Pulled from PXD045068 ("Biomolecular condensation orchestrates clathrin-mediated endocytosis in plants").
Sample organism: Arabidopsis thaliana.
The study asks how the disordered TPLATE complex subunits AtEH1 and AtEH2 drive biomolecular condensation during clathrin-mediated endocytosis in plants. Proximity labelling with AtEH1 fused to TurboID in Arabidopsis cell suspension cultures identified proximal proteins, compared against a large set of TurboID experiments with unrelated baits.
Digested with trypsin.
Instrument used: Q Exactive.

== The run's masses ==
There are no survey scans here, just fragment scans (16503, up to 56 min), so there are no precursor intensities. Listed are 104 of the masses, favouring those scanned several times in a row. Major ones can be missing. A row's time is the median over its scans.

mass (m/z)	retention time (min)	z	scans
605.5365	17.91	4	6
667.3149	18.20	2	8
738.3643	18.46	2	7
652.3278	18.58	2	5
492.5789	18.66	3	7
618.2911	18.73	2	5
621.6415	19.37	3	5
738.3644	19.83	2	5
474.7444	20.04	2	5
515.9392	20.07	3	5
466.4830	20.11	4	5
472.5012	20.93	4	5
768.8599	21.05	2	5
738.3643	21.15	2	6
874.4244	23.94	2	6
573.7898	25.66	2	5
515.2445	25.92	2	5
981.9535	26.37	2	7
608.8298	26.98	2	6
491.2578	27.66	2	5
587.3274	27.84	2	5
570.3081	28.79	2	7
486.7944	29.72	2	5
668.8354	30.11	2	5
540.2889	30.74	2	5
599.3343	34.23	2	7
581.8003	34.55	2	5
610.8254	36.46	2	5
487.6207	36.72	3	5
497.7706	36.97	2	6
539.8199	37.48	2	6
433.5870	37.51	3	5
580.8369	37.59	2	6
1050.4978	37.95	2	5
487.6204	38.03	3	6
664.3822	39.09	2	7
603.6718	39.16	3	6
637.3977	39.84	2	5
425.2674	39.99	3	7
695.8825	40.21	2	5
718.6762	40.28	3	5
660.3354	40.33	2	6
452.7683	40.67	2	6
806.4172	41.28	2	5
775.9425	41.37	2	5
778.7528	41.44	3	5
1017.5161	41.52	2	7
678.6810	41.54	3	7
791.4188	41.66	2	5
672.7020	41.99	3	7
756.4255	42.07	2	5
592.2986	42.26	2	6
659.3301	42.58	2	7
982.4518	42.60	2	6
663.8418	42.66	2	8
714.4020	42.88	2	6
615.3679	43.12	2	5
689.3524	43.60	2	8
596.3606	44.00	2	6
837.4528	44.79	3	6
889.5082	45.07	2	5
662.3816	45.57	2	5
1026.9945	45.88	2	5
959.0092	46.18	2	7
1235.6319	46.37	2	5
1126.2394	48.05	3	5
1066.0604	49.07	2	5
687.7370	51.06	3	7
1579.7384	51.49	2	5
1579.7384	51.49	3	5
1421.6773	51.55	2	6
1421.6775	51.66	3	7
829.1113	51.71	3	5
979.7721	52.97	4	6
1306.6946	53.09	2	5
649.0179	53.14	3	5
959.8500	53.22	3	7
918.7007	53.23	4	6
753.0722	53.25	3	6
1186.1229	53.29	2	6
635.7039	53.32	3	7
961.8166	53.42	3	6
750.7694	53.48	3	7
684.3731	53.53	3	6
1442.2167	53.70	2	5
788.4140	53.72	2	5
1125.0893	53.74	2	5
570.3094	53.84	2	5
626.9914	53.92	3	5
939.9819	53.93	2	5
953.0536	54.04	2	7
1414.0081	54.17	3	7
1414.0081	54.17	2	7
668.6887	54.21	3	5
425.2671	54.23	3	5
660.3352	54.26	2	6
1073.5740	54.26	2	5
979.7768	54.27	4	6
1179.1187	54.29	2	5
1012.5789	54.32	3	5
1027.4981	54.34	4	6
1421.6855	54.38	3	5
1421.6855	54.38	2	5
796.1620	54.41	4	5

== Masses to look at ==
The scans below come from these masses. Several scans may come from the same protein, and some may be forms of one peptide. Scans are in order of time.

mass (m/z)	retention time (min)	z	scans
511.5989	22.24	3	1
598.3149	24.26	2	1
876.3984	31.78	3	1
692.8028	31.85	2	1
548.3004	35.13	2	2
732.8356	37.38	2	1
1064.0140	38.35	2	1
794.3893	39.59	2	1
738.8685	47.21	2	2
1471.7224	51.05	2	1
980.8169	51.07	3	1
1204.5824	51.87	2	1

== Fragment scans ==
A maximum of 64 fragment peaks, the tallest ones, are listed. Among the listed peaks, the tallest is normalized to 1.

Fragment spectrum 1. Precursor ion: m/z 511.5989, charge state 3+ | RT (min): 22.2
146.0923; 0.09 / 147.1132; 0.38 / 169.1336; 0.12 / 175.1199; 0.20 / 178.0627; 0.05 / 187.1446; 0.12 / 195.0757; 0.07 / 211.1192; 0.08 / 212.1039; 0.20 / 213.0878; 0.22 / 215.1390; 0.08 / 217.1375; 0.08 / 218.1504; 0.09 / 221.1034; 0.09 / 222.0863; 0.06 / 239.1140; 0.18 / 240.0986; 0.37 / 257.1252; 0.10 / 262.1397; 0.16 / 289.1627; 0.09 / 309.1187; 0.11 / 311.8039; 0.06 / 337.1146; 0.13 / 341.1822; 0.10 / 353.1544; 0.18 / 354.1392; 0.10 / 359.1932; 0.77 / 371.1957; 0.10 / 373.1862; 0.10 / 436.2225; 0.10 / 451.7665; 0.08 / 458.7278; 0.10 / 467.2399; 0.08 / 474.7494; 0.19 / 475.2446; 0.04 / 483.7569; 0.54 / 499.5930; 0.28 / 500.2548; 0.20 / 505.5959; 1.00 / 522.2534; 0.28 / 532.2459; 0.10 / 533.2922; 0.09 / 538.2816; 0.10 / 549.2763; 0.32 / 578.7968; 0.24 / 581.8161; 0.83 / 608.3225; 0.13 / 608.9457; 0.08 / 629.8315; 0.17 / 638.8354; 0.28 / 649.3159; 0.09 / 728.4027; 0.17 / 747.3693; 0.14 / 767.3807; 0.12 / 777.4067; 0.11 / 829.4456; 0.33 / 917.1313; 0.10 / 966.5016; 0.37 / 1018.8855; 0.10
Best candidate: QQNPVHTQQLPDK (99%)
From: Protein RAE1 (RAE1, Q38942)
Explained peaks: y1 = 147.11, int. NP = 212.10, int. PD = 213.09, b2-H2O = 239.11, b2-NH3 = 240.10, b2 = 257.13, y2 = 262.14, y3-H2O = 341.18, b3-H2O = 353.15, b3-NH3 = 354.14, y3 = 359.19, y8-H2O^2+ = 474.75, y8-NH3^2+ = 475.24, y8^2+ = 483.76, precursor-H2O^3+ = 505.60, b9-H2O^2+ = 522.25, y9^2+ = 533.29, b5-H2O = 549.28, b10-H2O^2+ = 578.80, y10^2+ = 581.82, y11-H2O^2+ = 629.83, y11^2+ = 638.84, y6 = 728.40, y7 = 829.45, y8 = 966.50

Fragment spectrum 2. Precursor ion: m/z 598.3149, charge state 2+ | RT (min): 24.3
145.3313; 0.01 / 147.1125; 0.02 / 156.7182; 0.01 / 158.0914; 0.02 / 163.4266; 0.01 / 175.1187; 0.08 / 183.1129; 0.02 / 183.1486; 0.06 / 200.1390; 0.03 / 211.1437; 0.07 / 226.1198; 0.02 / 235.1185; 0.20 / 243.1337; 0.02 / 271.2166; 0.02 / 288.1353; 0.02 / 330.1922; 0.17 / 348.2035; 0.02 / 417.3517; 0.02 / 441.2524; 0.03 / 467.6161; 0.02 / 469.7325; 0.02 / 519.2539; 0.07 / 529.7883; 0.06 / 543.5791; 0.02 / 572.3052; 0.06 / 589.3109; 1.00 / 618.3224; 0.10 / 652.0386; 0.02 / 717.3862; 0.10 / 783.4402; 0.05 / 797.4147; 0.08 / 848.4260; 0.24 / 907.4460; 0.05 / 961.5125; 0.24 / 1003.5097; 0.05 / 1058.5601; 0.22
Best candidate: HPLMVVGTADR (99%)
From: Protein RAE1 (RAE1, Q38942)
Explained peaks: y1-NH3 = 158.09, y1 = 175.12, int. PL-CO = 183.15, int. PL = 211.14, b2 = 235.12, b3-H2O = 330.19, b3 = 348.20, int. PLMV = 441.25, y5 = 519.25, y10^2+ = 529.79, precursor-H2O^2+ = 589.31, y6 = 618.32, y7 = 717.39, y8 = 848.43, y9 = 961.51, b10-H2O = 1003.51, y10 = 1058.56

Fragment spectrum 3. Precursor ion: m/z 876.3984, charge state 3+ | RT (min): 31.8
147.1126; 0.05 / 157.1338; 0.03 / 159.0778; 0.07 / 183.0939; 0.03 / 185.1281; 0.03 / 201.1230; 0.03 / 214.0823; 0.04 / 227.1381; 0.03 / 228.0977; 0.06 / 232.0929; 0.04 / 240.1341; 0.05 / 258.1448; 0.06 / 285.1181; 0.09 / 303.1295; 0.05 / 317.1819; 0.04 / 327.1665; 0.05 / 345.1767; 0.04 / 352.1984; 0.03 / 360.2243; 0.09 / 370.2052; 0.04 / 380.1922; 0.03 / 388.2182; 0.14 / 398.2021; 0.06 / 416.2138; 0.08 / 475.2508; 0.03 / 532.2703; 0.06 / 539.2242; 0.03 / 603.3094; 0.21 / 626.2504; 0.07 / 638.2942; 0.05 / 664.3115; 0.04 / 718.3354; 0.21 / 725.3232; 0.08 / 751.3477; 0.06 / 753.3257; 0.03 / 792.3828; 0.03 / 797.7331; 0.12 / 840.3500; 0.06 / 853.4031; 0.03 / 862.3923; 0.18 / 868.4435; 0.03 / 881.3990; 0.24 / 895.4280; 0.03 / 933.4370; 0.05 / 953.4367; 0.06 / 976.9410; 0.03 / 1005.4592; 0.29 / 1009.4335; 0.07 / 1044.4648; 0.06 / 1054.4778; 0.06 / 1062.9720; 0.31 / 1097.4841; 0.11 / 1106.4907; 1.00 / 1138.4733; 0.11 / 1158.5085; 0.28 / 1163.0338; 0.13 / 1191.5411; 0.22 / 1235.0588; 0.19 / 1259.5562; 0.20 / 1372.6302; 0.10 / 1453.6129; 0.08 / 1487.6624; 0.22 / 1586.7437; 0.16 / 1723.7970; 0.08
Best candidate: ASSGLSDGSAAHVDLTGGYYDAGDNVK (99%)
From: Endoglucanase 9 (CEL3, Q9C9H5)
Explained peaks: y1 = 147.11, b2 = 159.08, int. LS = 201.12, int. SSG-H2O = 214.08, b3-H2O = 228.10, int. SSG = 232.09, int. SGL-H2O = 240.13, int. SGL = 258.14, b4-H2O = 285.12, b4 = 303.13, int. SSGL = 345.18, y3 = 360.22, a5 = 388.22, b5-H2O = 398.20, b5 = 416.21, y4 = 475.25, y5 = 532.27, y6 = 603.31, y7 = 718.34, y16-H2O^2+ = 853.40, y16^2+ = 862.39, y8 = 881.40, y18^2+ = 933.44, y19^2+ = 976.94, y20^2+ = 1005.46, y9 = 1044.46, y21-NH3^2+ = 1054.48, y21^2+ = 1062.97, y22-H2O^2+ = 1097.48, y22^2+ = 1106.49, y11 = 1158.51, y23^2+ = 1163.03, y24^2+ = 1191.54, y25^2+ = 1235.06, y12 = 1259.56, y13 = 1372.63, y14 = 1487.66, y15 = 1586.74, y16 = 1723.80

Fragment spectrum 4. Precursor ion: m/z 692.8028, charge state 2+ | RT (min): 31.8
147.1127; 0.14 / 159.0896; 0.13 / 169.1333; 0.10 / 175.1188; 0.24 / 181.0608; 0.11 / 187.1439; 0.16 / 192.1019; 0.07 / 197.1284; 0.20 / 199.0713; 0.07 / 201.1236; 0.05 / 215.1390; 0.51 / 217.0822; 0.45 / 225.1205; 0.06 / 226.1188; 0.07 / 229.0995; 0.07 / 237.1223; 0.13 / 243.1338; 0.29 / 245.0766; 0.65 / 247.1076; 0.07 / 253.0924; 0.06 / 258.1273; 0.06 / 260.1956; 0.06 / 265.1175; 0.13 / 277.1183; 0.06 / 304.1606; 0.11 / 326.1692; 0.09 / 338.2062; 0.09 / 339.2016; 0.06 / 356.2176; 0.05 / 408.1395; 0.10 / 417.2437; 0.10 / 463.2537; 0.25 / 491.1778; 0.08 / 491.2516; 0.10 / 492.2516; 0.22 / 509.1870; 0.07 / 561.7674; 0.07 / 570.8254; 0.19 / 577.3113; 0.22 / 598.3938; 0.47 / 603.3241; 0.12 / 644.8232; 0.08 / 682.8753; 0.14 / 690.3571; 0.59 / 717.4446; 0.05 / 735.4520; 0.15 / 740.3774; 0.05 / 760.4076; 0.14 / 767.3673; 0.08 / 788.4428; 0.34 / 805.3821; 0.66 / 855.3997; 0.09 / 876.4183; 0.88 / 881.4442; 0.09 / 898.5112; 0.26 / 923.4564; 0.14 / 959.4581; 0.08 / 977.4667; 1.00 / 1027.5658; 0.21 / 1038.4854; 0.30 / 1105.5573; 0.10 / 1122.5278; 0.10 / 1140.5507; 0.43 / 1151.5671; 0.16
Best candidate: DEYTADSWIER (99%)
From: Nitrate reductase [NADH] 2 (NIA2, P11035)
Explained peaks: immonium W = 159.09, y1 = 175.12, int. IE-CO = 215.14, a2 = 217.08, int. YT-CO = 237.12, int. IE = 243.13, b2 = 245.08, int. YT-H2O = 247.11, int. YT = 265.12, y2 = 304.16, b3 = 408.14, y3 = 417.24, b4-H2O = 491.18, b4 = 509.19, y9-H2O^2+ = 561.77, y4 = 603.32, y5 = 690.36, y6 = 805.38, y7 = 876.42, y8-H2O = 959.46, y8 = 977.47, y9-H2O = 1122.53
Another precursor seems to contribute: RNALYAVHLDYGSSPVGTR, 3+, precursor 692.69. Ions: b7 = 788.44, y9 = 923.46, y10 = 1038.49, y11 = 1151.57

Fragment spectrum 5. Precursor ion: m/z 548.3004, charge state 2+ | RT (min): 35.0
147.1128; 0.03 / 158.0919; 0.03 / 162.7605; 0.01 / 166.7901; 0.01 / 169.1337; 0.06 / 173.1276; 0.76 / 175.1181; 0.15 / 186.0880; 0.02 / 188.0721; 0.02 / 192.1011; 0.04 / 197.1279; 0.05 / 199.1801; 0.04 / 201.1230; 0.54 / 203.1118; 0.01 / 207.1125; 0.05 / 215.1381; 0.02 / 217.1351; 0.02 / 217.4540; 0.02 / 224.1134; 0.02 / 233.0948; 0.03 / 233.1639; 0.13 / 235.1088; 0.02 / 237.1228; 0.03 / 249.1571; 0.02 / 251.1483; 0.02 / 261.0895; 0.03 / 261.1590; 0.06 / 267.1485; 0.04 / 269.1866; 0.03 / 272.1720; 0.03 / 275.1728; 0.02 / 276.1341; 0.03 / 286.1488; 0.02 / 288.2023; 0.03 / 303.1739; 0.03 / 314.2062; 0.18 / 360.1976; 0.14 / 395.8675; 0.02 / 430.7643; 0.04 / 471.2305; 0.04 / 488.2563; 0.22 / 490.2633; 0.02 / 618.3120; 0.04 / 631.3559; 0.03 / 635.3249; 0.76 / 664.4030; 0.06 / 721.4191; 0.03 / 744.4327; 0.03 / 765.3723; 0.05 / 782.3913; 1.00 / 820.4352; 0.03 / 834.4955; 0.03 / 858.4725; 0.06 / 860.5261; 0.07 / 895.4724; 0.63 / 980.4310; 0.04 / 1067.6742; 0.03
Best candidate: SLLFFQGQR (99%)
From: Endoglucanase 9 (CEL3, Q9C9H5) (or a close relative)
Explained peaks: y1-NH3 = 158.09, a2 = 173.13, y1 = 175.12, int. QG = 186.09, b2 = 201.12, int. LF-CO = 233.16, int. LF = 261.16, int. FQ = 276.13, y2-NH3 = 286.15, y2 = 303.17, b3 = 314.21, y3 = 360.20, y4-NH3 = 471.23, y4 = 488.26, y5 = 635.32, y6-NH3 = 765.37, y6 = 782.39, y7 = 895.47

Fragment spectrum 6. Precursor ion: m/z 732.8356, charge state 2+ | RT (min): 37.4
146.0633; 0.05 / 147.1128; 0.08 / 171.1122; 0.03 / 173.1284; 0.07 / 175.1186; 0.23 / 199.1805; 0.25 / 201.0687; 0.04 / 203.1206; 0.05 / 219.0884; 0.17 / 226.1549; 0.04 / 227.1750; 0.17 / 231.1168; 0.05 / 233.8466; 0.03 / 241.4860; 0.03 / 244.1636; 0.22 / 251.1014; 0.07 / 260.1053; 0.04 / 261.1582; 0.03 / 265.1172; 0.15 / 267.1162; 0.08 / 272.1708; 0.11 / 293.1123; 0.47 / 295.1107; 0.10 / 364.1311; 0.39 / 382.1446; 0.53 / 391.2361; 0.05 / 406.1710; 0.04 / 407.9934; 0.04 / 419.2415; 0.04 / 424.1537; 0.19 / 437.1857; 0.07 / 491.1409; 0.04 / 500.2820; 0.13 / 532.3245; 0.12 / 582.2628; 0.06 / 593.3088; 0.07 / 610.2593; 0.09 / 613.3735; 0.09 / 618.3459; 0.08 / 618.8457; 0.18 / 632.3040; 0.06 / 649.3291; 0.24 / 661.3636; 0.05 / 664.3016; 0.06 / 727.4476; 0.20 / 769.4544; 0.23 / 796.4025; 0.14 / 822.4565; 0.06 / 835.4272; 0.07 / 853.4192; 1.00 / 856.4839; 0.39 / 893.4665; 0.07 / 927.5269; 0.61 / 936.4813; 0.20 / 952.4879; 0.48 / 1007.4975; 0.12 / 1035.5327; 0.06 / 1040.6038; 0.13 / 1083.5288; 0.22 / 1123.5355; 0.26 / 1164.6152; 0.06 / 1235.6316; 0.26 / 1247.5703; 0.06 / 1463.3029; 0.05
Best candidate: MSYMVGFGSNFPK (99%)
From: a variant or close relative of Endoglucanase 9 (CEL3, Q9C9H5)
Explained peaks: y1 = 147.11, b2-H2O = 201.07, y2-H2O = 226.15, y2 = 244.16, b3-H2O = 364.13, b3 = 382.14, y3 = 391.24, int. FGSN = 406.17, y6-NH3 = 632.30, y6 = 649.33, y7 = 796.40, y8 = 853.42, y9 = 952.49, y10 = 1083.53

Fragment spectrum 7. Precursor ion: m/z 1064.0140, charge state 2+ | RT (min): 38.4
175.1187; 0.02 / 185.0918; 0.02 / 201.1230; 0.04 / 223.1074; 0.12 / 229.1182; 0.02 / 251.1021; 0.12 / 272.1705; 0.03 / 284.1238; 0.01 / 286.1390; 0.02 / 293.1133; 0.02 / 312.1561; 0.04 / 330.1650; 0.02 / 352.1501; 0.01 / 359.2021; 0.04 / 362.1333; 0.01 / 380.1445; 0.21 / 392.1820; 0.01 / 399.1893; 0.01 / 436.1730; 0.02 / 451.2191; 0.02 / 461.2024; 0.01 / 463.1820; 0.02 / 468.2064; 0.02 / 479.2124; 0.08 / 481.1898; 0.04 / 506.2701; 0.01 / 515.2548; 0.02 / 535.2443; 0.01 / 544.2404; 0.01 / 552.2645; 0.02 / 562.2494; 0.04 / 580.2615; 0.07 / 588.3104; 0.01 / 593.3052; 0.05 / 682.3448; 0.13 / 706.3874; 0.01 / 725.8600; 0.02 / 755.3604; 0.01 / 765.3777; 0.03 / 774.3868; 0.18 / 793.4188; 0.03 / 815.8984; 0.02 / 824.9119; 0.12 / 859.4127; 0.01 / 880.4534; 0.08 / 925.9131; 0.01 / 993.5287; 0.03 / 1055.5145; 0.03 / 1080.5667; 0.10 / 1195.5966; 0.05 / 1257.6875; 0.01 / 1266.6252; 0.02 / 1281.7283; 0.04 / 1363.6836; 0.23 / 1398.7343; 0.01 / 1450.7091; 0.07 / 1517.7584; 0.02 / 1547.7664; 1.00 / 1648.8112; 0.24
Best candidate: SYEVTPSPADSISSLSFSPR (99%)
From: Protein RAE1 (RAE1, Q38942)
Explained peaks: y1 = 175.12, int. PS = 185.09, int. VT = 201.12, a2 = 223.11, int. EV = 229.12, b2 = 251.10, y2 = 272.17, int. PAD = 284.12, int. TPS = 286.14, int. YE = 293.11, int. EVT-H2O = 312.16, int. EVT = 330.17, a3 = 352.15, y3 = 359.20, b3-H2O = 362.13, b3 = 380.14, int. YEV = 392.18, a4 = 451.22, b4-H2O = 461.20, int. PSPAD = 468.21, b4 = 479.21, y4 = 506.27, a5 = 552.26, b5-H2O = 562.25, b5 = 580.26, y5 = 593.31, y13^2+ = 682.34, y6 = 706.39, y14^2+ = 725.86, y15-H2O^2+ = 765.38, y15^2+ = 774.39, y7 = 793.42, y16-H2O^2+ = 815.90, y16^2+ = 824.91, y8 = 880.45, y9 = 993.53, y10 = 1080.57, y11 = 1195.60, y12 = 1266.63, y13 = 1363.68, y14 = 1450.71, y15 = 1547.77, y16 = 1648.81

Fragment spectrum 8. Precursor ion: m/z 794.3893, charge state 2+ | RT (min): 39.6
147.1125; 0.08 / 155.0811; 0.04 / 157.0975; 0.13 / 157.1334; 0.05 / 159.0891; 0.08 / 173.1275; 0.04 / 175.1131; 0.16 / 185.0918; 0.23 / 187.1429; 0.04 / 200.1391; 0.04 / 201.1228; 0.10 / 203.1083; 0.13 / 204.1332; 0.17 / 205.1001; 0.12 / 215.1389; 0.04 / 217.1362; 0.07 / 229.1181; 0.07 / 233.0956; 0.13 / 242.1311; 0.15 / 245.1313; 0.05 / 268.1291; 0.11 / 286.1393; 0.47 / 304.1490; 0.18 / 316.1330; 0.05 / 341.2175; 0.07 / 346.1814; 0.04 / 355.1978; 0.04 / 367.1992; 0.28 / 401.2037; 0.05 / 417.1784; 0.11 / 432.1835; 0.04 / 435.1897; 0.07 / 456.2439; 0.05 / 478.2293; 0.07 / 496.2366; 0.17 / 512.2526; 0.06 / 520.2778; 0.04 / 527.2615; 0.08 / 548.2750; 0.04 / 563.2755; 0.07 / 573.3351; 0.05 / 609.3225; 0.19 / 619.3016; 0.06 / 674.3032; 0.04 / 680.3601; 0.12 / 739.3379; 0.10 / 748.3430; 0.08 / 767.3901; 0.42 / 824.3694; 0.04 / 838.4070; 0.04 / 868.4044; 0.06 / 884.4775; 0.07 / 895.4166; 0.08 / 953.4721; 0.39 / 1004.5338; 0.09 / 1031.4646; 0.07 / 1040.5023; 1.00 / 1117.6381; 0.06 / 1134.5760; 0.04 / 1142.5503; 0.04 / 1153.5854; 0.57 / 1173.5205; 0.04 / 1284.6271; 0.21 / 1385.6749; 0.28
Best candidate: TTTMLSWSALEYGK (99%)
From: Endoglucanase 9 (CEL3, Q9C9H5)
Explained peaks: y1 = 147.11, immonium W = 159.09, int. LS-CO = 173.13, b2-H2O = 185.09, int. LS = 201.12, y2 = 204.13, int. TM-CO = 205.10, int. ML-CO = 217.14, int. TM = 233.10, int. ML = 245.13, b3-H2O = 286.14, b3 = 304.15, int. TML = 346.18, y3 = 367.20, int. SALE = 401.20, b4-H2O = 417.18, int. SWSA = 432.18, b4 = 435.19, y4-H2O = 478.23, y4 = 496.24, a5 = 520.28, b5 = 548.28, y5 = 609.32, y6 = 680.36, y7 = 767.39, y8 = 953.47, y9 = 1040.50, y10 = 1153.59, y11 = 1284.63, y12 = 1385.67

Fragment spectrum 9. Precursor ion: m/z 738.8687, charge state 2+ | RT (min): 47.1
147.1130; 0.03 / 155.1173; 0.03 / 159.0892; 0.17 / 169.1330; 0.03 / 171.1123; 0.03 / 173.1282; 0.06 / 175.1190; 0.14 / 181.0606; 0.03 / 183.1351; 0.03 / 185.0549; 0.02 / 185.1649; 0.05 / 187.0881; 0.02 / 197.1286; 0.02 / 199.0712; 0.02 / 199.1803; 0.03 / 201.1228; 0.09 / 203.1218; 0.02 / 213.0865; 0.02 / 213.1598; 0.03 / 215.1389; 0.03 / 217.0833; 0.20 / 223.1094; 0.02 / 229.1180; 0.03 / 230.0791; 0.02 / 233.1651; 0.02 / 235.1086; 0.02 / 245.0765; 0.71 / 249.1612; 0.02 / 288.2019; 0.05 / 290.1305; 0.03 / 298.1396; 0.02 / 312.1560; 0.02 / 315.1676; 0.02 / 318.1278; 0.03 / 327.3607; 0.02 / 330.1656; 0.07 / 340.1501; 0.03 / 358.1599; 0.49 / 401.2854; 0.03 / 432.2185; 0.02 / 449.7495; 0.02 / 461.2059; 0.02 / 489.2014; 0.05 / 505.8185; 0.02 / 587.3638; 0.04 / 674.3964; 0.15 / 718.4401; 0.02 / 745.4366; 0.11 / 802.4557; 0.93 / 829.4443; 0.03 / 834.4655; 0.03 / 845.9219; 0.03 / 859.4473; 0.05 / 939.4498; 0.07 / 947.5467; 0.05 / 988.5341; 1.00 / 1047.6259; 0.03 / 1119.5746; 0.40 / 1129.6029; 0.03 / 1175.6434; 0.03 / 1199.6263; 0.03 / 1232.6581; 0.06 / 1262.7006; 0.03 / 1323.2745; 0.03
Best candidate: DELMWGASWLLR (99%)
From: Endoglucanase 9 (CEL3, Q9C9H5)
Explained peaks: immonium W = 159.09, y1 = 175.12, a2 = 217.08, b2 = 245.08, y2 = 288.20, int. MW-CO = 290.13, int. MW = 318.13, a3 = 330.17, b3-H2O = 340.15, b3 = 358.16, y3 = 401.29, a4 = 461.21, b4 = 489.20, y4 = 587.36, y5 = 674.40, y6 = 745.44, y7 = 802.46, y8 = 988.53, y9 = 1119.57, y10 = 1232.66

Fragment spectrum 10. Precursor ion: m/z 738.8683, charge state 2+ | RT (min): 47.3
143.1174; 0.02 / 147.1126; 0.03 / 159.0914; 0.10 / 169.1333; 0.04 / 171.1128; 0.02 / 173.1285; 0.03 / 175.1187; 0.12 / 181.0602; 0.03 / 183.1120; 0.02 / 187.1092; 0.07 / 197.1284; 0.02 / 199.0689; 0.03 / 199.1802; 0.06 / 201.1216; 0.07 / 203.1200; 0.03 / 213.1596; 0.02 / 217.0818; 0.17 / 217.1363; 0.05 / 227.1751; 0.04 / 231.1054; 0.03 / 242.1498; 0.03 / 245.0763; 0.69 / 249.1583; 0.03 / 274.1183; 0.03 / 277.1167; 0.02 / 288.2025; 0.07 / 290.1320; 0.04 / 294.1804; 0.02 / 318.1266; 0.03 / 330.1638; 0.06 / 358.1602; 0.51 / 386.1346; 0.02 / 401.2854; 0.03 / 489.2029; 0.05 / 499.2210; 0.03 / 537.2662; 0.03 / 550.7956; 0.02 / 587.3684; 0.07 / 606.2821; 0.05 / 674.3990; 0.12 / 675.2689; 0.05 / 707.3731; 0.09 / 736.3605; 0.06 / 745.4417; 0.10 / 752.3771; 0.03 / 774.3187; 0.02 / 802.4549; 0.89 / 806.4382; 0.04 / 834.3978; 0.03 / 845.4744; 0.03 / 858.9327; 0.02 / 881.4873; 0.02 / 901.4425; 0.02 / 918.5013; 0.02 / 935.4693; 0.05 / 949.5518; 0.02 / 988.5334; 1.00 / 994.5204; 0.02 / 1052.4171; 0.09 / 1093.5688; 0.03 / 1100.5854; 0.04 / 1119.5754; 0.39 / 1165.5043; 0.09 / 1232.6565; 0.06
The same precursor as scan 9 and at about the same time. Shared peaks include scan 9's y2, y3, y4, y5, y7, y8, y9 and y10.
Best candidate: DELMWGASWLLR (99%)
From: Endoglucanase 9 (CEL3, Q9C9H5)
Explained peaks: immonium W = 159.09, y1 = 175.12, int. LL-CO = 199.18, a2 = 217.08, int. LL = 227.18, b2 = 245.08, int. SW = 274.12, y2 = 288.20, int. MW-CO = 290.13, int. MW = 318.13, a3 = 330.16, b3 = 358.16, y3 = 401.29, b4 = 489.20, y4 = 587.37, y5 = 674.40, y7 = 802.45, y8 = 988.53, y9 = 1119.58, y10 = 1232.66

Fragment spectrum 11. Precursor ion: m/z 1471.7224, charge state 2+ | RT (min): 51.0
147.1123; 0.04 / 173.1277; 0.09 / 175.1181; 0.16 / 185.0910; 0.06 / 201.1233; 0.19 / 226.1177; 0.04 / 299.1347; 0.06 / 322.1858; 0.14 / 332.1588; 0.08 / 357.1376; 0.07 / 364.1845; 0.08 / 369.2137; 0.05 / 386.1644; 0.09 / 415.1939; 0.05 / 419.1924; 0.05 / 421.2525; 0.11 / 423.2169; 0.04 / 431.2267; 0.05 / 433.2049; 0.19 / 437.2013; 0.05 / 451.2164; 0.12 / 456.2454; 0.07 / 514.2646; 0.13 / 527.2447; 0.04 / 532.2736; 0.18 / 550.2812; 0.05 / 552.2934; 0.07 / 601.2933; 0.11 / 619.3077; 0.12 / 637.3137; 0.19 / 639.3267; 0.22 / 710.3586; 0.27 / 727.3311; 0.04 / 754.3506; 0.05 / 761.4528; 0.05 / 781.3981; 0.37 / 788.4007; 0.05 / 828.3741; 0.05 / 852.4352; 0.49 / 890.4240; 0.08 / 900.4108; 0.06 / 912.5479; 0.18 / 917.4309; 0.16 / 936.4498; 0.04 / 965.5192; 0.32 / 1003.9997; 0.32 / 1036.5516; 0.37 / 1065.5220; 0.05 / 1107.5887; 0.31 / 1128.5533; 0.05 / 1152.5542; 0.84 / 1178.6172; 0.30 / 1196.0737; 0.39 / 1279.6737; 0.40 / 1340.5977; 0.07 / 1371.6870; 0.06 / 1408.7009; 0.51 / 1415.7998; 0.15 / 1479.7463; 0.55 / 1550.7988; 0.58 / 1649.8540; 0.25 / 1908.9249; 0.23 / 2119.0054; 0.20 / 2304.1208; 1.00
Best candidate: TVYSVSPSNPGSDVAAETAAALAAASMVFR with an M+2 precursor (99%)
From: a variant or close relative of Endoglucanase 9 (CEL3, Q9C9H5)
Explained peaks: a2 = 173.13, y1 = 175.12, int. SP = 185.09, b2 = 201.12, int. PSN = 299.13, y2 = 322.19, int. PGSD = 357.14, b3 = 364.18, int. SPSN = 386.16, y3 = 421.25, b4-H2O = 433.20, int. YSVS = 437.20, b4 = 451.22, int. PGSDVA = 527.24, b5-H2O = 532.27, b5 = 550.28, y4 = 552.29, b6-H2O = 619.31, b6 = 637.31, y5 = 639.33, y6 = 710.36, y7 = 781.40, y8 = 852.44, b9-H2O = 917.43, y9 = 965.52, y10 = 1036.55, y11 = 1107.59, y24^2+ = 1152.55, y12 = 1178.62, y25^2+ = 1196.07, y13 = 1279.67, y14 = 1408.70, y15 = 1479.75, y16 = 1550.80, y17 = 1649.85, y20 = 1908.92, y24 = 2304.12

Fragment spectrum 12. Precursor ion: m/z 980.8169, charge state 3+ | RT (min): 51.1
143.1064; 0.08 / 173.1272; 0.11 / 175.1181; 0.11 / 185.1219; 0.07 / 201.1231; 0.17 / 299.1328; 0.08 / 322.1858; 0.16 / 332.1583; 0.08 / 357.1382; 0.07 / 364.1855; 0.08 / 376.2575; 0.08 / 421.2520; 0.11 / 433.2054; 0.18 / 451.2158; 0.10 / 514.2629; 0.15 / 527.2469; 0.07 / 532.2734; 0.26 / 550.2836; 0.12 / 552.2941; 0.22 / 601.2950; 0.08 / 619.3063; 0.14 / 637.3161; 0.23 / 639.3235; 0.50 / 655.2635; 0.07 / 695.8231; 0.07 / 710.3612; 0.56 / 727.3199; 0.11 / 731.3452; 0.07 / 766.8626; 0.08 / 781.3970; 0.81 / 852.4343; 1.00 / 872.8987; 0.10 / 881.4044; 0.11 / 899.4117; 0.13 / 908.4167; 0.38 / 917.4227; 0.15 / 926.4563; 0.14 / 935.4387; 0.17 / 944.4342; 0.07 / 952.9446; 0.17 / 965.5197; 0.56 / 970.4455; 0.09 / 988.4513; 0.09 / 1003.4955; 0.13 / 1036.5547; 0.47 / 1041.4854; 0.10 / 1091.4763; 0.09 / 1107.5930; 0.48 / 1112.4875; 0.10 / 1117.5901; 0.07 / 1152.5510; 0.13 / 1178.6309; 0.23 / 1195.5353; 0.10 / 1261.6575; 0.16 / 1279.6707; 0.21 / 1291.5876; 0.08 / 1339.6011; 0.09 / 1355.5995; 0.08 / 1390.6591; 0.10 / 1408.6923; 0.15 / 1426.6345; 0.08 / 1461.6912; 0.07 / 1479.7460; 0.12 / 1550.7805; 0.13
Best candidate: TVYSVSPSNPGSDVAAETAAALAAASMVFR (99%)
From: a variant or close relative of Endoglucanase 9 (CEL3, Q9C9H5)
Explained peaks: a2 = 173.13, y1 = 175.12, b2 = 201.12, int. PSN = 299.13, y2 = 322.19, int. PGSD = 357.14, b3 = 364.19, y3 = 421.25, b4-H2O = 433.21, b4 = 451.22, int. PGSDVA = 527.25, b5-H2O = 532.27, b5 = 550.28, y4 = 552.29, b6-H2O = 619.31, b6 = 637.32, y5 = 639.32, y6 = 710.36, y7 = 781.40, y8 = 852.43, b9-H2O = 917.42, y19^2+ = 926.46, b9 = 935.44, y9 = 965.52, y21^2+ = 1003.50, y10 = 1036.55, y11 = 1107.59, y24^2+ = 1152.55, y12 = 1178.63, y13-H2O = 1261.66, y13 = 1279.67, b13 = 1291.59, b14 = 1390.66, b15 = 1461.69, y15 = 1479.75, y16 = 1550.78

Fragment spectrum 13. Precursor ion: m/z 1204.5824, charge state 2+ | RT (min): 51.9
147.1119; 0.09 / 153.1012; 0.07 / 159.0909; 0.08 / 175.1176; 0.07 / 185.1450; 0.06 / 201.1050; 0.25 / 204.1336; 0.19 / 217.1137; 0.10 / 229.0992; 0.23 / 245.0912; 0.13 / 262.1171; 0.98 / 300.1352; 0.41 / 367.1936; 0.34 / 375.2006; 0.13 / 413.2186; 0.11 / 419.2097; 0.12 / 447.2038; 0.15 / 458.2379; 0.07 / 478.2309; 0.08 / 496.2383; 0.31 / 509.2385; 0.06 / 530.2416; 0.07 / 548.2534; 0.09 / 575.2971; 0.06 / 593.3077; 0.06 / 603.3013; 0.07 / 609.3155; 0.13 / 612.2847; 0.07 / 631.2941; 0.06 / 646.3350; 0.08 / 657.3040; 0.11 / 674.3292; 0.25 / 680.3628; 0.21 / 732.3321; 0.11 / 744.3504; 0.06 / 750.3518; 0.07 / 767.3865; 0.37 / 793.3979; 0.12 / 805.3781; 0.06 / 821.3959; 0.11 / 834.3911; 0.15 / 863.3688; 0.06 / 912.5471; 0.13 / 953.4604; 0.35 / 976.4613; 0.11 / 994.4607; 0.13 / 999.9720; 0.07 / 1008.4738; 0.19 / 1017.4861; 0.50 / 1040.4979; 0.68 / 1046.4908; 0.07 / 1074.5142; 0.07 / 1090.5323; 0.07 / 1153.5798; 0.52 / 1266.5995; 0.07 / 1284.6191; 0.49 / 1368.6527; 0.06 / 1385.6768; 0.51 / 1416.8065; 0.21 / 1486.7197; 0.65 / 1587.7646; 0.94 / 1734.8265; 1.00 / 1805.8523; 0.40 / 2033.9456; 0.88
Compared with scan 8, the neutral mass is about 820.39 Da heavier. Recurring here: that scan's y5, y6, y7, y8, y9, y10, y11 and y12. Shifted by that mass: that scan's b5 to 1368.65 (b12 here).
Best candidate: FNLPMAFTTTMLSWSALEYGK (99%)
From: Endoglucanase 9 (CEL3, Q9C9H5)
Explained peaks: y1 = 147.11, immonium W = 159.09, int. PM-CO = 201.11, y2 = 204.13, int. PM = 229.10, b2-NH3 = 245.09, b2 = 262.12, int. PMA = 300.14, y3 = 367.19, b3 = 375.20, int. LPMA = 413.22, int. PMAF = 447.20, int. WSAL = 458.24, y4-H2O = 478.23, y4 = 496.24, int. PMAFT = 548.25, a5 = 575.30, b5 = 603.30, y5 = 609.32, a6 = 646.34, b6-NH3 = 657.30, b6 = 674.33, y6 = 680.36, y7-NH3 = 750.35, y7 = 767.39, a7 = 793.40, b7 = 821.40, y8 = 953.46, y18-H2O^2+ = 1008.47, y18^2+ = 1017.49, y9 = 1040.50, y10 = 1153.58, y11-H2O = 1266.60, y11 = 1284.62, b12 = 1368.65, y12 = 1385.68, y13 = 1486.72, y14 = 1587.76, y15 = 1734.83, y16 = 1805.85, y18 = 2033.95

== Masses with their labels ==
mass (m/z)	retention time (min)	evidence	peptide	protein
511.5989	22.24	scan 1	QQNPVHTQQLPDK	RAE1
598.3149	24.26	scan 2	HPLMVVGTADR	RAE1
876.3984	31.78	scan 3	ASSGLSDGSAAHVDLTGGYYDAGDNVK	CEL3
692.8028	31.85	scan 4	DEYTADSWIER	NIA2
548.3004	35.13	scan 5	SLLFFQGQR	CEL3 (or a close relative)
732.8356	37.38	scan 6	MSYMVGFGSNFPK	a variant or close relative of CEL3
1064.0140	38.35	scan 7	SYEVTPSPADSISSLSFSPR	RAE1
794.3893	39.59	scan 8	TTTMLSWSALEYGK	CEL3
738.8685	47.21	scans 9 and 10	DELMWGASWLLR	CEL3
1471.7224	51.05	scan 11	TVYSVSPSNPGSDVAAETAAALAAASMVFR with an M+2 precursor	a variant or close relative of CEL3
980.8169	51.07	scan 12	TVYSVSPSNPGSDVAAETAAALAAASMVFR	a variant or close relative of CEL3
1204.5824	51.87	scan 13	FNLPMAFTTTMLSWSALEYGK	CEL3

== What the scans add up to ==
- Scans 1, 2 and 7: 3 peptides of Protein RAE1 (RAE1, Q38942). These scans cover residues 17-36, 145-157 and 165-175 of its 349 residues.
- Scans 3, 5, 6, 8, 9, 10, 11, 12 and 13: 7 peptides of Endoglucanase 9 (CEL3, Q9C9H5) or of its close relatives.